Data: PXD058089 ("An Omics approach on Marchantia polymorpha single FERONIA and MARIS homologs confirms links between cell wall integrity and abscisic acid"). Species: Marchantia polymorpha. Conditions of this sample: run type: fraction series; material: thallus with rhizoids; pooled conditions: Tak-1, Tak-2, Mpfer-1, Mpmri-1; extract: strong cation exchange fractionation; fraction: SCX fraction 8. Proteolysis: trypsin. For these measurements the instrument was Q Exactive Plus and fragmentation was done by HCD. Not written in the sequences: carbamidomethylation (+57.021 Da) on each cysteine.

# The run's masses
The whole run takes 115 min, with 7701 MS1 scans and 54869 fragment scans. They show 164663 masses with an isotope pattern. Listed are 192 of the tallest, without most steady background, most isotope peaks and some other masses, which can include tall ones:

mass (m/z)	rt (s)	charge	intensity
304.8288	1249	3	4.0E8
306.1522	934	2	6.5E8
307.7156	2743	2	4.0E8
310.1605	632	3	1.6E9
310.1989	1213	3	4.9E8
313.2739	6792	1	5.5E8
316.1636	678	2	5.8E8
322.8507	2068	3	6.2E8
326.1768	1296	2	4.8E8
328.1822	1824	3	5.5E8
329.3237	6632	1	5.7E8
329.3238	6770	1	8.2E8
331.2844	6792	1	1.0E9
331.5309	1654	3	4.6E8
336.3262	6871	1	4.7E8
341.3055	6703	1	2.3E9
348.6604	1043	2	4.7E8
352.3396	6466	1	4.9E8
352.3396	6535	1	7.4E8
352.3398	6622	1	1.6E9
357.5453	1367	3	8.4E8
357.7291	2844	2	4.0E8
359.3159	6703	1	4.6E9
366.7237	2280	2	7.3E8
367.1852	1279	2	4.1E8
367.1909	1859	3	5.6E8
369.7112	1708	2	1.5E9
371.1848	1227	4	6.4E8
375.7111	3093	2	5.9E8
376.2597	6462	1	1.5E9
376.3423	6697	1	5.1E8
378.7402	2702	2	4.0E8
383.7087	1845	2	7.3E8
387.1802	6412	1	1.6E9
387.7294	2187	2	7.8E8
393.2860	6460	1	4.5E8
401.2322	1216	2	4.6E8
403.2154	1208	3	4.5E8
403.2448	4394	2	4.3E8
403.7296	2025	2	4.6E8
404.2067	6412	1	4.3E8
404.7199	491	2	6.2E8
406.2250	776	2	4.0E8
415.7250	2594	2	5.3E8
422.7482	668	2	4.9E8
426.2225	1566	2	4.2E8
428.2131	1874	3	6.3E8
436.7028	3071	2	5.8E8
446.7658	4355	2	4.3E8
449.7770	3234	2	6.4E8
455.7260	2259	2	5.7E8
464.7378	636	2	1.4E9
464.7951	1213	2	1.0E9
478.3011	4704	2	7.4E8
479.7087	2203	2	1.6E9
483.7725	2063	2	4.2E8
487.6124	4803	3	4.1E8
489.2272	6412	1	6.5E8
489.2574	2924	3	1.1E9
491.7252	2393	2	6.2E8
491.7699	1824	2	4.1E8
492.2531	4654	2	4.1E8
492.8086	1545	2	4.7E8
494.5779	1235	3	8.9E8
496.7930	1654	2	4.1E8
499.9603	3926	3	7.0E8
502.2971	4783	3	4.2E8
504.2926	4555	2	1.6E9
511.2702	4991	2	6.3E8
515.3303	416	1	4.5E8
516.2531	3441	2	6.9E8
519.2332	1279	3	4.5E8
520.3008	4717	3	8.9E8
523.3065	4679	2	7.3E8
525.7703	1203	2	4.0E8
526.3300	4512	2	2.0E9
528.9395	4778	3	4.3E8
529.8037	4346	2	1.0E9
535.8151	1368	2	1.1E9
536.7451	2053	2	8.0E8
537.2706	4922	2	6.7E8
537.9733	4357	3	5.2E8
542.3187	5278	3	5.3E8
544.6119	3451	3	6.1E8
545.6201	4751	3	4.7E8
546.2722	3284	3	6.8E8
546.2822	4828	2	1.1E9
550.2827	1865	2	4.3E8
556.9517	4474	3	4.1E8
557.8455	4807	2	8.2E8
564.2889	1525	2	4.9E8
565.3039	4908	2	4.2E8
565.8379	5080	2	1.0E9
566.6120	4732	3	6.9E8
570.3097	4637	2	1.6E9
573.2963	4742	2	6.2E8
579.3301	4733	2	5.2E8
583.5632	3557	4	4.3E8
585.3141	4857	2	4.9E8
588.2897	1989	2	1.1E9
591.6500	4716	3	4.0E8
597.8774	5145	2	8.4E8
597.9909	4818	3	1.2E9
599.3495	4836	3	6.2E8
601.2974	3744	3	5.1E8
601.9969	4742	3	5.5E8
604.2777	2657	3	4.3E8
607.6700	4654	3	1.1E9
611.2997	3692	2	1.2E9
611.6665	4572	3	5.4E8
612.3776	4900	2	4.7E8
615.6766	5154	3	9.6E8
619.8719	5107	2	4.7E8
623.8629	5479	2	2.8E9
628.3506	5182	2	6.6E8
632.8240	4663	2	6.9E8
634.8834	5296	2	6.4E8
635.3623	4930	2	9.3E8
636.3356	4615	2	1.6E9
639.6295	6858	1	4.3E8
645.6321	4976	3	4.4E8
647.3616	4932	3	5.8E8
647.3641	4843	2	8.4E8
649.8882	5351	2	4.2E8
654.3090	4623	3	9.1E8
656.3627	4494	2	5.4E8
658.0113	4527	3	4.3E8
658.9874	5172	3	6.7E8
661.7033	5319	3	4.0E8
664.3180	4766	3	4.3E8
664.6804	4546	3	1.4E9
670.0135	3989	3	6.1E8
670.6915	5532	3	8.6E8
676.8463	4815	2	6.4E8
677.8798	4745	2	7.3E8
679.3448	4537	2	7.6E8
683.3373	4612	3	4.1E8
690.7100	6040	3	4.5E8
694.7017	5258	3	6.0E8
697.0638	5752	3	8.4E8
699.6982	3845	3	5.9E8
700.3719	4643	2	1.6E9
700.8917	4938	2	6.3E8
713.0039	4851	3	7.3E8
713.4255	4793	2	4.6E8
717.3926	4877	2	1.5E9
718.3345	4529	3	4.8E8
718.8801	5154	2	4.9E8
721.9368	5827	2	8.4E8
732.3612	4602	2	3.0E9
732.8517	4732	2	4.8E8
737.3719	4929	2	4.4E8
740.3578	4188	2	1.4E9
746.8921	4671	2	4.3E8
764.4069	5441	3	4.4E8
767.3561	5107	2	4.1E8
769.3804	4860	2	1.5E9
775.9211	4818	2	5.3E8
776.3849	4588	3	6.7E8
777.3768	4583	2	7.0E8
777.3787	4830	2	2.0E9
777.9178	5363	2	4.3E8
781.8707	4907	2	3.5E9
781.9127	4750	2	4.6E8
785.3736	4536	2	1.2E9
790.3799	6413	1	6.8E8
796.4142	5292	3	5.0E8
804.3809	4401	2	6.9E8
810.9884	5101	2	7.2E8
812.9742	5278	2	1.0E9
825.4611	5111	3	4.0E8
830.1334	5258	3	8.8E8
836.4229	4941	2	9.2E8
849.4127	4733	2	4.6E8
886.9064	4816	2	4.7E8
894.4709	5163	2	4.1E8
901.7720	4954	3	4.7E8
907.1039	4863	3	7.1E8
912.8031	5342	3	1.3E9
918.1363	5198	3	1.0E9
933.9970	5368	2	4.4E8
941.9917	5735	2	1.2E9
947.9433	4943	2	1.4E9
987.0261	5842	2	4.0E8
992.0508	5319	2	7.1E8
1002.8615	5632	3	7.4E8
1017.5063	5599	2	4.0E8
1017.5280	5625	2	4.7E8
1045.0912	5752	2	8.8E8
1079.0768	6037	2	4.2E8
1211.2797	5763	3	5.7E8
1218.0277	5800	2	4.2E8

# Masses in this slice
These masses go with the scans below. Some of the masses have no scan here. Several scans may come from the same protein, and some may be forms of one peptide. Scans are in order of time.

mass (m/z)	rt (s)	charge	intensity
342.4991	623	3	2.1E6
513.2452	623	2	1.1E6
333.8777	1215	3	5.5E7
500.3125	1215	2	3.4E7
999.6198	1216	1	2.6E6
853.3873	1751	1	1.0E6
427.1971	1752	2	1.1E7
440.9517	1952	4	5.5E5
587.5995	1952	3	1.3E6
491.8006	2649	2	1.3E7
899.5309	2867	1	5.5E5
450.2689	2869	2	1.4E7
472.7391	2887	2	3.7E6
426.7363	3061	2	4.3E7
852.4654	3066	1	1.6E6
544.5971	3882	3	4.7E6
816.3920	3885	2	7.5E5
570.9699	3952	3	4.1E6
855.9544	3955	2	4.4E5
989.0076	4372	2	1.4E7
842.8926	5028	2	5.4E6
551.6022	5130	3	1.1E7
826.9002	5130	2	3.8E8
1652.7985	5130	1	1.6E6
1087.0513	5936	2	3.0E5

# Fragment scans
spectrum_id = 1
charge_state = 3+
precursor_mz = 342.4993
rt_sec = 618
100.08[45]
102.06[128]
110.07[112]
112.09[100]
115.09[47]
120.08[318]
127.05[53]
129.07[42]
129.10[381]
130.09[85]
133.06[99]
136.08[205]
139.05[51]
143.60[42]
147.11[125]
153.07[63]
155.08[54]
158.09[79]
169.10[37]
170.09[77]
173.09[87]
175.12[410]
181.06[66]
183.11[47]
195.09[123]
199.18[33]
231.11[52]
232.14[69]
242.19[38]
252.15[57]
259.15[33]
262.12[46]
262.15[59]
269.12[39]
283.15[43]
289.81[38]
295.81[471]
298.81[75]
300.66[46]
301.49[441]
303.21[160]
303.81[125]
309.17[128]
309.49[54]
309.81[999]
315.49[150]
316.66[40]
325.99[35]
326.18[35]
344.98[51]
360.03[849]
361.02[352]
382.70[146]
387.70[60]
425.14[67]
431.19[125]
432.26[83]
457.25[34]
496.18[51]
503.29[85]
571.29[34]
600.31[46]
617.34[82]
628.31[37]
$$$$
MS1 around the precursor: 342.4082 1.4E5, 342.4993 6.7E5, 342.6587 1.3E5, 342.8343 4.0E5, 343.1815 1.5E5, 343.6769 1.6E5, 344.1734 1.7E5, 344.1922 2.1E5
Candidate: NM[Oxidation]FNAEKR
Chance of being right: 99%
Identified fragments:
  102.06 immonium E
  112.09 immonium R-NH3
  120.08 immonium F
  143.60 y2-NH3++
  158.09 y1-NH3
  175.12 y1
  252.15 y4++
  300.66 y5-NH3++
  303.21 y2
  309.17 y5++
  382.70 y6++
  432.26 y3
  503.29 y4
  600.31 y5-NH3
  617.34 y5

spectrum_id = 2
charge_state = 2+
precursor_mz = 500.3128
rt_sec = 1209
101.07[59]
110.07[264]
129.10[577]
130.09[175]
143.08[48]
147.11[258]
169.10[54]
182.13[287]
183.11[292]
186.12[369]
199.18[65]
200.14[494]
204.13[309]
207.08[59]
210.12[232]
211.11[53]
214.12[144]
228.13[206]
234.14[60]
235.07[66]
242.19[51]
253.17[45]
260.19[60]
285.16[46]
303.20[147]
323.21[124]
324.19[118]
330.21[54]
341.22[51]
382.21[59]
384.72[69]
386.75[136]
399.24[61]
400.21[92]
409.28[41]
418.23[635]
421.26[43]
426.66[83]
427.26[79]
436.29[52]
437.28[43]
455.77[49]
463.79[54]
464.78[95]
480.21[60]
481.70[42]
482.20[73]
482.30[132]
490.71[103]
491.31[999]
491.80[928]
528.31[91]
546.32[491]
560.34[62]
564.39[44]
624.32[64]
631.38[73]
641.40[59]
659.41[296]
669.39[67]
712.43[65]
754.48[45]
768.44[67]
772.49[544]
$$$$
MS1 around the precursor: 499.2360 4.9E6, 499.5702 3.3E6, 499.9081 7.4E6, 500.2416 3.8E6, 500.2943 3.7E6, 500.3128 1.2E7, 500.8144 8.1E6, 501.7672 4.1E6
Candidate: QVLIKPSSK
Chance of being right: 99%
Identified fragments:
  101.07 a1
  129.10 y1-H2O
  130.09 y1-NH3
  147.11 y1
  200.14 a2
  210.12 b2-H2O
  211.11 b2-NH3
  228.13 b2
  234.14 y2
  242.19 int. IK
  323.21 b3-H2O
  324.19 b3-NH3
  330.21 y6++
  341.22 b3
  386.75 y7++
  400.21 y4-H2O
  418.23 y4
  427.26 b8++
  436.29 y8++
  437.28 b4-NH3
  491.31 parent-H2O++
  491.80 parent-NH3++
  528.31 y5-H2O
  546.32 y5
  564.39 b5-H2O
  641.40 y6-H2O
  659.41 y6
  754.48 y7-H2O
  772.49 y7

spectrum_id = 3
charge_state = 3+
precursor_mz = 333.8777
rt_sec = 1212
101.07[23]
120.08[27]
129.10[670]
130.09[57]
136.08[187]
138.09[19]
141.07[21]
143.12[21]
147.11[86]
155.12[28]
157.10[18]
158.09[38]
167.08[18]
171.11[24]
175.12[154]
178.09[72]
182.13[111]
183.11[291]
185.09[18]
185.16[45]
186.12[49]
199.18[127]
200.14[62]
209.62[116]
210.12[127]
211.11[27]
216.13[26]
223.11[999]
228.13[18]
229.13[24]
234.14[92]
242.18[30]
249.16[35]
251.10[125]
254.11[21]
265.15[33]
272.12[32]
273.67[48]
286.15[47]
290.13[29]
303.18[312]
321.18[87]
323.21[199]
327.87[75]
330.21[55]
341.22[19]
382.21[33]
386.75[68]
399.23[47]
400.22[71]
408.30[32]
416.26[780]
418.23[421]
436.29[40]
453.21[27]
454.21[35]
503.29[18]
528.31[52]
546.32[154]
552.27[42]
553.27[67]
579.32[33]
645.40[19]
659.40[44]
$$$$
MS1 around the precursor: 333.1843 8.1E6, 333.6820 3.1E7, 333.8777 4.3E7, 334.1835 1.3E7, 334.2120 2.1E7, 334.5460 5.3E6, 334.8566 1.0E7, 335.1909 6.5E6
Same neutral mass as scan 2, in a different charge state and at about the same time. Shared peaks include that scan's y1, y2, y4, y5, y6, y6++, y7++ and y8++.
Candidate: QVLIKPSSK
Chance of being right: 99%
Identified fragments:
  101.07 a1
  129.10 y1-H2O
  130.09 y1-NH3
  147.11 y1
  200.14 a2
  209.62 y4++
  210.12 b2-H2O
  211.11 b2-NH3
  216.13 y2-H2O
  228.13 b2
  234.14 y2
  254.11 int. PSS-H2O
  265.15 y5-NH3++
  272.12 int. PSS
  273.67 y5++
  321.18 y3
  323.21 b3-H2O
  327.87 parent-H2O+++
  330.21 y6++
  341.22 b3
  386.75 y7++
  400.22 y4-H2O
  418.23 y4
  436.29 y8++
  528.31 y5-H2O
  546.32 y5
  659.40 y6

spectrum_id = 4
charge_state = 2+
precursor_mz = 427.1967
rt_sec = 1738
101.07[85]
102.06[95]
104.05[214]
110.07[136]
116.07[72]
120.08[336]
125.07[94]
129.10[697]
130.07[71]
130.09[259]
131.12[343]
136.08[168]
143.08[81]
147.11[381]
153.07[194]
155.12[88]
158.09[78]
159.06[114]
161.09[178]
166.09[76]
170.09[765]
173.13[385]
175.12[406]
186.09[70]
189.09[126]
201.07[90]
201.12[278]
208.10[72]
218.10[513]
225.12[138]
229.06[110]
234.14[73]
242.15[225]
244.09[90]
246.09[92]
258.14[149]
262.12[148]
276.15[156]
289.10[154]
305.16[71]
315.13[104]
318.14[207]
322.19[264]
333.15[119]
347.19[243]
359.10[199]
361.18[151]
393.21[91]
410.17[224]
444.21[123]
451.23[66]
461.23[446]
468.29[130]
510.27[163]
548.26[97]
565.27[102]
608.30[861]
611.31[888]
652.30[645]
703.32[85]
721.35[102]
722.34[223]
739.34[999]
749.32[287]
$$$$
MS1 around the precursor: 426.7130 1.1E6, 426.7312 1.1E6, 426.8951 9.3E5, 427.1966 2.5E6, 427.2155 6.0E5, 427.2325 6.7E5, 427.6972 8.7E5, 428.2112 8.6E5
Candidate: NMFNAEK
Chance of being right: 99%
Identified fragments:
  102.06 immonium E
  104.05 immonium M
  120.08 immonium F
  129.10 y1-H2O
  130.09 y1-NH3
  147.11 y1
  218.10 a2
  229.06 b2-NH3
  246.09 b2
  258.14 y2-H2O
  276.15 y2
  315.13 int. NAE
  333.15 int. FNA
  347.19 y3
  444.21 y4-NH3
  461.23 y4
  608.30 y5
  739.34 y6

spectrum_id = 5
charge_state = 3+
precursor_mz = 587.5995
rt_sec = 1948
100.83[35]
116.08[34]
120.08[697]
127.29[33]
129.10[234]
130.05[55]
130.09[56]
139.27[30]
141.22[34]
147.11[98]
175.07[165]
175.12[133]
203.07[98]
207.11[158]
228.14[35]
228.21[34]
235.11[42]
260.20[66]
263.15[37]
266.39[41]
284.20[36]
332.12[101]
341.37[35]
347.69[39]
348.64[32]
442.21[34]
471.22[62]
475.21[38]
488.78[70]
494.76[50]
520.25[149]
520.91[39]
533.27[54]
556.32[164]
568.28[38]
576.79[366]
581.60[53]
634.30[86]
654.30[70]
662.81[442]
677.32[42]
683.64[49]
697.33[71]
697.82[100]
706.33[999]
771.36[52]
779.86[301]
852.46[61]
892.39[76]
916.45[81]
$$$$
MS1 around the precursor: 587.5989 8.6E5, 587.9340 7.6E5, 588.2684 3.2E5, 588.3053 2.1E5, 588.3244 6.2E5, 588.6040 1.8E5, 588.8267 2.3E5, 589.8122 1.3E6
Candidate: DSFSGDSKNESEFRR
Chance of being right: 99%
Identified fragments:
  120.08 immonium F
  175.07 a2
  175.12 y1
  203.07 b2
  207.11 int. SF-CO
  235.11 int. SF
  332.12 b3-H2O
  347.69 y5++
  471.22 y12+++
  520.25 y13+++
  533.27 y8++
  568.28 y9-NH3++
  576.79 y9++
  581.60 parent-H2O+++
  634.30 y10++
  654.30 y11-NH3++
  662.81 y11++
  697.33 y12-H2O++
  697.82 y12-NH3++
  706.33 y12++
  771.36 y13-NH3++
  779.86 y13++

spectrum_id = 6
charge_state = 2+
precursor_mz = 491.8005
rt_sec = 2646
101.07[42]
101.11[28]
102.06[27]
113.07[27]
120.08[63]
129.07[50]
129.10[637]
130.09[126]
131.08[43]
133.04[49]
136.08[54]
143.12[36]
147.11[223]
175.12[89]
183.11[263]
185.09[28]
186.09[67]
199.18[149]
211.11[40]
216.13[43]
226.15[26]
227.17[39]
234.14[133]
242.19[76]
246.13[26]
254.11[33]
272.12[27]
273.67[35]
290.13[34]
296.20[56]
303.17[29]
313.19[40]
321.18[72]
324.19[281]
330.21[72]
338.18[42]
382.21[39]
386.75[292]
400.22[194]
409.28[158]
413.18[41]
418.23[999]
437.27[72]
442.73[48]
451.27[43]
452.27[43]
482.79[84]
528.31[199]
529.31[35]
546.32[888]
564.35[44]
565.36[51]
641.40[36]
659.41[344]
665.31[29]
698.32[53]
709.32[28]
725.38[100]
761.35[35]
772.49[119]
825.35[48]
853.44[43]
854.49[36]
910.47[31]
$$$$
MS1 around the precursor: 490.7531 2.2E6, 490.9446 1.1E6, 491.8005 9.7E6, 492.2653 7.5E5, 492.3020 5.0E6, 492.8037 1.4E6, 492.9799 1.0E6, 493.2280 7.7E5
Against scan 2, the neutral mass is about 17.02 Da lighter. Shared peaks include scan 2's y1, y2, y4, y5, y6, y6++, y7 and y7++. Moved by the same mass: that scan's b2 to 211.11, b3 to 324.19.
Candidate: [Gln->pyro-Glu]-QVLIKPSSK
Chance of being right: 99%
Identified fragments:
  101.07 immonium Q
  101.11 immonium K
  129.10 y1-H2O
  130.09 y1-NH3
  147.11 y1
  183.11 a2
  185.09 int. PS
  199.18 int. LI-CO
  211.11 b2
  216.13 y2-H2O
  226.15 int. KP
  227.17 int. LI
  234.14 y2
  242.19 int. IK
  254.11 int. PSS-H2O
  272.12 int. PSS
  273.67 y5++
  296.20 a3
  303.17 y3-H2O
  313.19 int. KPS
  321.18 y3
  324.19 b3
  330.21 y6++
  386.75 y7++
  400.22 y4-H2O
  409.28 a4
  418.23 y4
  437.27 b4
  482.79 parent-H2O++
  528.31 y5-H2O
  546.32 y5
  641.40 y6-H2O
  659.41 y6
  772.49 y7

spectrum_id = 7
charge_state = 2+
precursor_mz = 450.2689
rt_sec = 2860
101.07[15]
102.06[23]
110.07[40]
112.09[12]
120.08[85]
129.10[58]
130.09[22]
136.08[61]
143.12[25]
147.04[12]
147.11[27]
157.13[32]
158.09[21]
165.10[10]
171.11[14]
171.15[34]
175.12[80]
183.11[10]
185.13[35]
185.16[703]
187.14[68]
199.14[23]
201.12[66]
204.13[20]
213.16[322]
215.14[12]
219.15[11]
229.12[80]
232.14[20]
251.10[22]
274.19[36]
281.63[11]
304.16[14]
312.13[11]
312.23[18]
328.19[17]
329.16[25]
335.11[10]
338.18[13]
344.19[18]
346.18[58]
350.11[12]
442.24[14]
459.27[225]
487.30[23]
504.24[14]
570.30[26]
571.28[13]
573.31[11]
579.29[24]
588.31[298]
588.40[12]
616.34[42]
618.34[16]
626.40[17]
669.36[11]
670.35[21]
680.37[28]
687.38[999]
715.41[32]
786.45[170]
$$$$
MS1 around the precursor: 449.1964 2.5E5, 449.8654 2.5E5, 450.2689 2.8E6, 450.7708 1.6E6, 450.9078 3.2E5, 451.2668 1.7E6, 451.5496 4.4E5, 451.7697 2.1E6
Candidate: IVVELNGR
Chance of being right: 99%
Identified fragments:
  102.06 immonium E
  112.09 immonium R-NH3
  158.09 y1-NH3
  171.15 int. VV-CO
  175.12 y1
  185.16 a2
  199.14 int. VV
  201.12 int. VE-CO
  213.16 b2
  229.12 int. VE
  232.14 y2
  312.23 b3
  328.19 int. VVE
  329.16 y3-NH3
  344.19 y6++
  346.18 y3
  442.24 y4-NH3
  459.27 y4
  570.30 y5-H2O
  571.28 y5-NH3
  588.31 y5
  669.36 y6-H2O
  670.35 y6-NH3
  687.38 y6
  786.45 y7

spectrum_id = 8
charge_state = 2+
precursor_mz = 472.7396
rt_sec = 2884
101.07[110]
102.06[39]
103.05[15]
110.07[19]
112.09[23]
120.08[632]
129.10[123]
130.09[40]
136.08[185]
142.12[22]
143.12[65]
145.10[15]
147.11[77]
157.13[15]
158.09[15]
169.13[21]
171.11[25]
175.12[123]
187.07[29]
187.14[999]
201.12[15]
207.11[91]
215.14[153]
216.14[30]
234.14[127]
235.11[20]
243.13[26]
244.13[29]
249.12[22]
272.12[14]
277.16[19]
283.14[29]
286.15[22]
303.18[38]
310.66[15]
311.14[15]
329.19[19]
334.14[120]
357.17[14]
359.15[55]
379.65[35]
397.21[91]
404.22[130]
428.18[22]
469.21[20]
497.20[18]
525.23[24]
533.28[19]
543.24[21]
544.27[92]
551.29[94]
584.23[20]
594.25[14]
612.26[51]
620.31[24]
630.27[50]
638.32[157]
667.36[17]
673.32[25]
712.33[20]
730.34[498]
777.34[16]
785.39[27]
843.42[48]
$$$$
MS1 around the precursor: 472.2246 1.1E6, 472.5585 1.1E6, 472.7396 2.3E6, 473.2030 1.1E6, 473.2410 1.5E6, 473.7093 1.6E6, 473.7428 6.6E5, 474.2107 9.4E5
Candidate: TLGEFYSK
Chance of being right: 99%
Identified fragments:
  102.06 immonium E
  120.08 immonium F
  129.10 y1-H2O
  130.09 y1-NH3
  136.08 immonium Y
  143.12 int. LG-CO
  147.11 y1
  171.11 int. LG
  187.07 int. GE
  187.14 a2
  215.14 b2
  216.14 y2-H2O
  234.14 y2
  283.14 int. FY-CO
  311.14 int. FY
  334.14 int. GEF
  397.21 y3
  497.20 int. GEFY
  544.27 y4
  673.32 y5
  712.33 y6-H2O
  730.34 y6
  843.42 y7
Likely interfering peptide: KDDPSSFSFTQR, charge 3, m/z 472.22; its peaks: y1 175.12, b2 244.13, y2 303.18, b3 359.15, y3 404.22, b5 543.24, y4 551.29, b6 630.27, y5 638.32, b7 777.34, y6 785.39

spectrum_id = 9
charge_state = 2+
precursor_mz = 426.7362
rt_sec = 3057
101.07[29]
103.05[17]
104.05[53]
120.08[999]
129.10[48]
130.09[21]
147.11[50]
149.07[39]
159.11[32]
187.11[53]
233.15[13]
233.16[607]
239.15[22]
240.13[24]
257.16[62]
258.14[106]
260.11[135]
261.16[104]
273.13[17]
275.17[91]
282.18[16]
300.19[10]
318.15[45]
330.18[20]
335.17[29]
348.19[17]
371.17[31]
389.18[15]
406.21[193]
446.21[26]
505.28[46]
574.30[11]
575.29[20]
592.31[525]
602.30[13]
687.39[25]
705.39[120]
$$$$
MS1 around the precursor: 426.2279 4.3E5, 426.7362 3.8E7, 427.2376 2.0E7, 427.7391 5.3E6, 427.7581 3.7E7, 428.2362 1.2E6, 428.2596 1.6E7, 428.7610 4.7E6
Candidate: FLSVMQK
Chance of being right: 99%
Identified fragments:
  101.07 immonium Q
  104.05 immonium M
  120.08 immonium F
  129.10 y1-H2O
  130.09 y1-NH3
  147.11 y1
  159.11 int. SV-CO
  187.11 int. SV
  233.16 a2
  257.16 y2-H2O
  258.14 y2-NH3
  260.11 int. MQ
  261.16 b2
  275.17 y2
  282.18 int. LSV-H2O
  300.19 int. LSV
  318.15 int. SVM
  330.18 b3-H2O
  348.19 b3
  389.18 y3-NH3
  406.21 y3
  446.21 int. SVMQ
  505.28 y4
  574.30 y5-H2O
  575.29 y5-NH3
  592.31 y5
  687.39 y6-H2O
  705.39 y6

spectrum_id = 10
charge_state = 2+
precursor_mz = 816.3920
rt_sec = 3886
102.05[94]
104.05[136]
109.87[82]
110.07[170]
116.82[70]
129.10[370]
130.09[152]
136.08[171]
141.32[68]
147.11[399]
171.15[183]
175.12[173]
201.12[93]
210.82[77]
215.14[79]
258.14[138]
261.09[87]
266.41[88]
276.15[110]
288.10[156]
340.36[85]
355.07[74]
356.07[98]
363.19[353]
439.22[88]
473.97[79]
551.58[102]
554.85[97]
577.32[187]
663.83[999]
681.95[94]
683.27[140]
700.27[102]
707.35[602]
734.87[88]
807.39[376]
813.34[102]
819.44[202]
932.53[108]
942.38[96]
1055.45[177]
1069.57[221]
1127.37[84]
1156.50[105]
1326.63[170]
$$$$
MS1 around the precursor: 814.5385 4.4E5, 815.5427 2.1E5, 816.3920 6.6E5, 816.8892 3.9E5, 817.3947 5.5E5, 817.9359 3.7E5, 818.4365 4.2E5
Candidate: MSSPCHIELTLSEK
Chance of being right: 99%
Identified fragments:
  102.05 immonium E
  104.05 immonium M
  110.07 immonium H
  129.10 y1-H2O
  130.09 y1-NH3
  147.11 y1
  201.12 int. LS
  215.14 int. LT
  258.14 y2-H2O
  276.15 y2
  288.10 b3-H2O
  363.19 y3
  577.32 y5
  663.83 y11++
  707.35 y12++
  807.39 parent-H2O++
  813.34 b7
  819.44 y7
  932.53 y8
  942.38 b8
  1055.45 b9
  1069.57 y9
  1156.50 b10

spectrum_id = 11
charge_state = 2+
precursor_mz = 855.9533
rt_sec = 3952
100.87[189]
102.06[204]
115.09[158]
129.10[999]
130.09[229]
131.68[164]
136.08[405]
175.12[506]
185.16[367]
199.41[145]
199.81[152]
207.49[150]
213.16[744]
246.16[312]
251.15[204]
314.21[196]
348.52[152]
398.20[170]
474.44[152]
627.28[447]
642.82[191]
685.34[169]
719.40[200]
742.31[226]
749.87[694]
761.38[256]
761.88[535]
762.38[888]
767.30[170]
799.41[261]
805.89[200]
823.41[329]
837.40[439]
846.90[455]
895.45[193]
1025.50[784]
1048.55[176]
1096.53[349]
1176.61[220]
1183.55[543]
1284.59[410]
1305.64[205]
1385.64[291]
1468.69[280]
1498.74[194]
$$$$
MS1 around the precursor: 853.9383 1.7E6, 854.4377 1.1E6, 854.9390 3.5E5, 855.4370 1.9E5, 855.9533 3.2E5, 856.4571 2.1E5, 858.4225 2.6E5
Candidate: IVLTTSAGIIDHDEAR
Chance of being right: 99%
Identified fragments:
  102.06 immonium E
  175.12 y1
  185.16 a2
  213.16 b2
  246.16 y2
  314.21 int. VLT
  627.28 y5
  642.82 y12++
  742.31 y6
  749.87 y14++
  799.41 y15++
  1025.50 y9
  1096.53 y10
  1183.55 y11
  1385.64 y13
  1498.74 y14

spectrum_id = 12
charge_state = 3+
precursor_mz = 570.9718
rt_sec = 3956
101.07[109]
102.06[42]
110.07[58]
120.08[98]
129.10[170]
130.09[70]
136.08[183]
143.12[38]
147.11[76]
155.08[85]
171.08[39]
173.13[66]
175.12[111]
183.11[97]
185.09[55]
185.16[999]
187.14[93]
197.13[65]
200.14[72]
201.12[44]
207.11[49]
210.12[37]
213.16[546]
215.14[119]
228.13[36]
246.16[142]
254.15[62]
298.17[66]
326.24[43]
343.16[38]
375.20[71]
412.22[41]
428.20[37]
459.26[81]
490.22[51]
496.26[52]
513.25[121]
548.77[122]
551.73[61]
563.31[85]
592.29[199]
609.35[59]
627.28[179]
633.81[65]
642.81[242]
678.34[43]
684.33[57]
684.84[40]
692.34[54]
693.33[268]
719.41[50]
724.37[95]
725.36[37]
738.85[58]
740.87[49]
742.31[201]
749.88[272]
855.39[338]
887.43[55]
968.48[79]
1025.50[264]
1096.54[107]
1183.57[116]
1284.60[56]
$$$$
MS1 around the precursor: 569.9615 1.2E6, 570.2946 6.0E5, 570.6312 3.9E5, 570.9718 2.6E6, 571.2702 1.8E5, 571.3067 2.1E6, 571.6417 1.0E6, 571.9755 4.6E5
The same neutral mass as scan 11, at another charge and at about the same time. The peaks in common include scan 11's y2, y5, y6, y9, y10, y11, y12++ and y14++.
Candidate: IVLTTSAGIIDHDEAR
Chance of being right: 99%
Identified fragments:
  102.06 immonium E
  110.07 immonium H
  175.12 y1
  185.16 a2
  187.14 int. LT-CO
  197.13 int. LT-H2O
  213.16 b2
  215.14 int. LT
  246.16 y2
  326.24 b3
  375.20 y3
  428.20 y7++
  490.22 y4
  513.25 y9++
  548.77 y10++
  592.29 y11++
  627.28 y5
  633.81 y12-H2O++
  642.81 y12++
  684.33 y13-H2O++
  693.33 y13++
  724.37 b14-H2O++
  740.87 y14-H2O++
  742.31 y6
  749.88 y14++
  855.39 y7
  968.48 y8
  1025.50 y9
  1096.54 y10
  1183.57 y11
  1284.60 y12

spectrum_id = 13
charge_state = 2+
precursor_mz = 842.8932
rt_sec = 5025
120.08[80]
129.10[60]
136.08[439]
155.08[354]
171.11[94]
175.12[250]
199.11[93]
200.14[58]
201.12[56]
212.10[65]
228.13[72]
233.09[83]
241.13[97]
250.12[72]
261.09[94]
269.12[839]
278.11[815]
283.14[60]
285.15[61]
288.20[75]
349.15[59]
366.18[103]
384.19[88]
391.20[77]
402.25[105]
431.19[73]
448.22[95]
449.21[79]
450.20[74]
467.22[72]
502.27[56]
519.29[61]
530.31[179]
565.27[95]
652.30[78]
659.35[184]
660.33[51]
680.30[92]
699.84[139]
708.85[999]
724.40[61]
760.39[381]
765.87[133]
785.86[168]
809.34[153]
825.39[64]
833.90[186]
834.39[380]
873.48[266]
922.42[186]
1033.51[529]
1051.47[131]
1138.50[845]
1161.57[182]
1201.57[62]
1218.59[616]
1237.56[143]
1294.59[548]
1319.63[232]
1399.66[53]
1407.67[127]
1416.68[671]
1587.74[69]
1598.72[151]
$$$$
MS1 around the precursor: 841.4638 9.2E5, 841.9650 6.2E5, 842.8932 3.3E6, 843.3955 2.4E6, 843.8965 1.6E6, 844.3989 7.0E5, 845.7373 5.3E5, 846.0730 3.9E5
Candidate: YNIGVSELEDW[Dioxidation]TAR
Chance of being right: 85%
Other possibilities: other - 15%
Identified fragments:
  136.08 immonium Y
  175.12 y1
  250.12 a2
  261.09 b2-NH3
  278.11 b2
  285.15 int. NIG
  391.20 b3
  431.19 b4-NH3
  448.22 b4
  565.27 y4
  680.30 y5
  809.34 y6
  922.42 y7
  1051.47 y8
  1138.50 y9
  1237.56 y10
  1294.59 y11
  1407.67 y12

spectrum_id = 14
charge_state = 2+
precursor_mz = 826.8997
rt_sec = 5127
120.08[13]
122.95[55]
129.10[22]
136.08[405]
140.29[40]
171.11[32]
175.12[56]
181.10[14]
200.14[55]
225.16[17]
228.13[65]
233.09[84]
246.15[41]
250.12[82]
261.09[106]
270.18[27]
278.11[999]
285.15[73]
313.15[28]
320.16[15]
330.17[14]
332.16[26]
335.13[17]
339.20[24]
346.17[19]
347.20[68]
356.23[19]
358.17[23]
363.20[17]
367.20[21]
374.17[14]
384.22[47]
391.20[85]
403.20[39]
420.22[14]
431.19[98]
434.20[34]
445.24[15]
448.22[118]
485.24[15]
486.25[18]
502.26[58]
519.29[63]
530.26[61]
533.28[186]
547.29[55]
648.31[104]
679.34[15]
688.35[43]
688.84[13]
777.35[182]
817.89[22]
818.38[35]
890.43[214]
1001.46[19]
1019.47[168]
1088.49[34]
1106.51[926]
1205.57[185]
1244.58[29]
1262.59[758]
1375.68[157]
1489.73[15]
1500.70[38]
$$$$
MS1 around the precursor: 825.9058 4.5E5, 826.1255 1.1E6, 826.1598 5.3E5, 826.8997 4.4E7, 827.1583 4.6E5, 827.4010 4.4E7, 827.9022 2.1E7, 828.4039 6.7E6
Against scan 13, the neutral mass is about 31.99 Da lighter. Recurring here: scan 13's b2, b3, b4 and y1. Shifted by that mass: scan 13's y4 to 533.28, y5 to 648.31, y6 to 777.35, y7 to 890.43, y8 to 1019.47.
Candidate: YNIGVSELEDWTAR
Chance of being right: 99%
Identified fragments:
  136.08 immonium Y
  171.11 int. IG
  175.12 y1
  200.14 int. NI-CO
  228.13 int. NI
  246.15 y2
  250.12 a2
  261.09 b2-NH3
  270.18 int. IGV
  278.11 b2
  285.15 int. NIG
  347.20 y3
  363.20 a3
  374.17 b3-NH3
  384.22 int. NIGV
  391.20 b3
  420.22 a4
  431.19 b4-NH3
  448.22 b4
  519.29 a5
  530.26 b5-NH3
  533.28 y4
  547.29 b5
  648.31 y5
  679.34 y12-H2O++
  688.35 y12++
  777.35 y6
  817.89 parent-H2O++
  818.38 parent-NH3++
  890.43 y7
  1001.46 y8-H2O
  1019.47 y8
  1088.49 y9-H2O
  1106.51 y9
  1205.57 y10
  1244.58 y11-H2O
  1262.59 y11
  1375.68 y12
  1489.73 y13

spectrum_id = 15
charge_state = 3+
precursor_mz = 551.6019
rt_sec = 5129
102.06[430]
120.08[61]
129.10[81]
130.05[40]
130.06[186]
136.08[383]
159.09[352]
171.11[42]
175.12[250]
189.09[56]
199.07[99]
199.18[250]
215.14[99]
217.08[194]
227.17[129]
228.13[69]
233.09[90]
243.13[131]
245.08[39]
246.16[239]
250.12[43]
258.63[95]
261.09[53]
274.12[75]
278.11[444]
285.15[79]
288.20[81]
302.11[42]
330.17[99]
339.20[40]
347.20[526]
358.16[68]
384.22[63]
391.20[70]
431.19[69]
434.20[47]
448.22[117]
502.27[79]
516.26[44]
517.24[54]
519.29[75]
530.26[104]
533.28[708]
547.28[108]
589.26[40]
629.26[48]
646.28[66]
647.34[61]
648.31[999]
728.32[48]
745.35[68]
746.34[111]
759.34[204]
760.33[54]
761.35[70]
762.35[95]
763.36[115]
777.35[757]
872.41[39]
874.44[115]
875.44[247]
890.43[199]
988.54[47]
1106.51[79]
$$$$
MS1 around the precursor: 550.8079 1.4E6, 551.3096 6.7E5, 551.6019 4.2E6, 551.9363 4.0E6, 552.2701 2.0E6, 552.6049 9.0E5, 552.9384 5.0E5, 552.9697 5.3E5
The same neutral mass as scan 14, at another charge and at about the same time. Recurring here: scan 14's y1, y2, y3, y4, y5, y6, y7 and y9.
Candidate: YNIGVSELEDWTAR
Chance of being right: 99%
Identified fragments:
  102.06 immonium E
  136.08 immonium Y
  159.09 immonium W
  171.11 int. IG
  175.12 y1
  189.09 int. SE-CO
  199.07 int. SE-H2O
  215.14 int. EL-CO
  217.08 int. SE
  228.13 int. NI
  243.13 int. EL
  245.08 int. ED
  246.16 y2
  250.12 a2
  258.63 y4-NH3++
  261.09 b2-NH3
  274.12 int. DW-CO
  278.11 b2
  285.15 int. NIG
  302.11 int. DW
  330.17 int. SEL
  347.20 y3
  358.16 int. LED
  384.22 int. NIGV
  391.20 b3
  431.19 b4-NH3
  448.22 b4
  516.26 y4-NH3
  519.29 a5
  530.26 b5-NH3
  533.28 y4
  547.28 b5
  648.31 y5
  745.35 b7-H2O
  746.34 b7-NH3
  759.34 y6-H2O
  760.33 y6-NH3
  763.36 b7
  777.35 y6
  890.43 y7
  1106.51 y9

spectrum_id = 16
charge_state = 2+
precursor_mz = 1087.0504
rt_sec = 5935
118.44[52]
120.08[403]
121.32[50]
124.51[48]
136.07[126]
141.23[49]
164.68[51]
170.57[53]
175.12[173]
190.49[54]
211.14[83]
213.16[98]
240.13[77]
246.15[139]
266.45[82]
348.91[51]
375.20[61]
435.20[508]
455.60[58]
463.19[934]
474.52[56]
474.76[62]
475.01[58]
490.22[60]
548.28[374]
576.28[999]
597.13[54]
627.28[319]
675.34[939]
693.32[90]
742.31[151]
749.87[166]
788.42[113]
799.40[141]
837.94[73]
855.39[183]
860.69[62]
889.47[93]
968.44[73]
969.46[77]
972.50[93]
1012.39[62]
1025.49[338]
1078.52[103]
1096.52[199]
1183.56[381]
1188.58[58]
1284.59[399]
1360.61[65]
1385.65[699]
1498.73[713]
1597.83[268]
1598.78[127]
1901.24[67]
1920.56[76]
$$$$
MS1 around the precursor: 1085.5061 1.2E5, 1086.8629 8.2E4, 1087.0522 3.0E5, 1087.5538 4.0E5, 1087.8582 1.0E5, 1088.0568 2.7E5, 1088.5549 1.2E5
Relative to scan 12, the neutral mass is about 462.19 Da heavier. Recurring here: scan 12's y5, y6, y7, y9, y10, y11, y12 and y14++. Shifted by that mass: scan 12's b2 to 675.34 (b6 here), b3 to 788.42 (b7 here).
Candidate: [Gln->pyro-Glu]-QFGFIVLTTSAGIIDHDEAR
Chance of being right: 99%
Identified fragments:
  120.08 immonium F
  175.12 y1
  213.16 int. IV
  246.15 y2
  375.20 y3
  435.20 a4
  463.19 b4
  490.22 y4
  548.28 a5
  576.28 b5
  627.28 y5
  675.34 b6
  742.31 y6
  749.87 y14++
  788.42 b7
  799.40 y15++
  855.39 y7
  889.47 b8
  972.50 b9-H2O
  1025.49 y9
  1078.52 parent-NH3++
  1096.52 y10
  1183.56 y11
  1188.58 b12-NH3
  1284.59 y12
  1385.65 y13
  1498.73 y14

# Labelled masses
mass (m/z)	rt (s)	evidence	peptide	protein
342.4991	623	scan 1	NM[Oxidation]FNAEKR	40S ribosomal protein S15a (A0A176W5G8)
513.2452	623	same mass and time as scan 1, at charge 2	NM[Oxidation]FNAEKR	40S ribosomal protein S15a (A0A176W5G8)
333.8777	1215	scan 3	QVLIKPSSK	40S ribosomal protein S15a (A0A176W5G8)
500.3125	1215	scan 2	QVLIKPSSK	40S ribosomal protein S15a (A0A176W5G8)
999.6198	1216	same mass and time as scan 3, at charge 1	QVLIKPSSK	40S ribosomal protein S15a (A0A176W5G8)
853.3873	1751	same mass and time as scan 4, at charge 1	NMFNAEK	40S ribosomal protein S15a (A0A176W5G8)
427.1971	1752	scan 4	NMFNAEK	40S ribosomal protein S15a (A0A176W5G8)
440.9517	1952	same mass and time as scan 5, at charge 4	DSFSGDSKNESEFRR	Uncharacterized protein (A0A176VUU0)
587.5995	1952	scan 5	DSFSGDSKNESEFRR	Uncharacterized protein (A0A176VUU0)
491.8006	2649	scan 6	[Gln->pyro-Glu]-QVLIKPSSK	40S ribosomal protein S15a (A0A176W5G8)
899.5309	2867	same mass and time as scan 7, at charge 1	IVVELNGR	40S ribosomal protein S15a (A0A176W5G8)
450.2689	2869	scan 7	IVVELNGR	40S ribosomal protein S15a (A0A176W5G8)
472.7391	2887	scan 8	TLGEFYSK	Uncharacterized protein (A0A176VUU0)
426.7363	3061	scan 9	FLSVMQK	40S ribosomal protein S15a (A0A176W5G8)
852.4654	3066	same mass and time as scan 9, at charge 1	FLSVMQK	40S ribosomal protein S15a (A0A176W5G8)
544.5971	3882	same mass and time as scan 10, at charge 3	MSSPCHIELTLSEK	Uncharacterized protein (A0A176WFA4)
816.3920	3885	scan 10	MSSPCHIELTLSEK	Uncharacterized protein (A0A176WFA4)
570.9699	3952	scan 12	IVLTTSAGIIDHDEAR	40S ribosomal protein S15a (A0A176W5G8)
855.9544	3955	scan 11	IVLTTSAGIIDHDEAR	40S ribosomal protein S15a (A0A176W5G8)
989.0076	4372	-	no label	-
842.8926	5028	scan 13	YNIGVSELEDW[Dioxidation]TAR	40S ribosomal protein S15a (A0A176W5G8)
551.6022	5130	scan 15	YNIGVSELEDWTAR	40S ribosomal protein S15a (A0A176W5G8)
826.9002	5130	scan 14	YNIGVSELEDWTAR	40S ribosomal protein S15a (A0A176W5G8)
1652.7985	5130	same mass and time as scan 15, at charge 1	YNIGVSELEDWTAR	40S ribosomal protein S15a (A0A176W5G8)
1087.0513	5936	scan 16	[Gln->pyro-Glu]-QFGFIVLTTSAGIIDHDEAR	40S ribosomal protein S15a (A0A176W5G8)

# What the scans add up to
- Scans 1, 2, 3, 4, 6, 7, 9, 11, 12, 13, 14, 15 and 16: 8 peptides of 40S ribosomal protein S15a (AXG93_209s1160, A0A176W5G8). These scans cover residues 13-20, 24-32, 37-43, 61-68, 79-92 and 98-117 of its 130 residues.
- Scans 5 and 8: 2 peptides of Uncharacterized protein (AXG93_2402s1210, A0A176VUU0). These scans cover residues 209-223 and 260-267 of its 293 residues.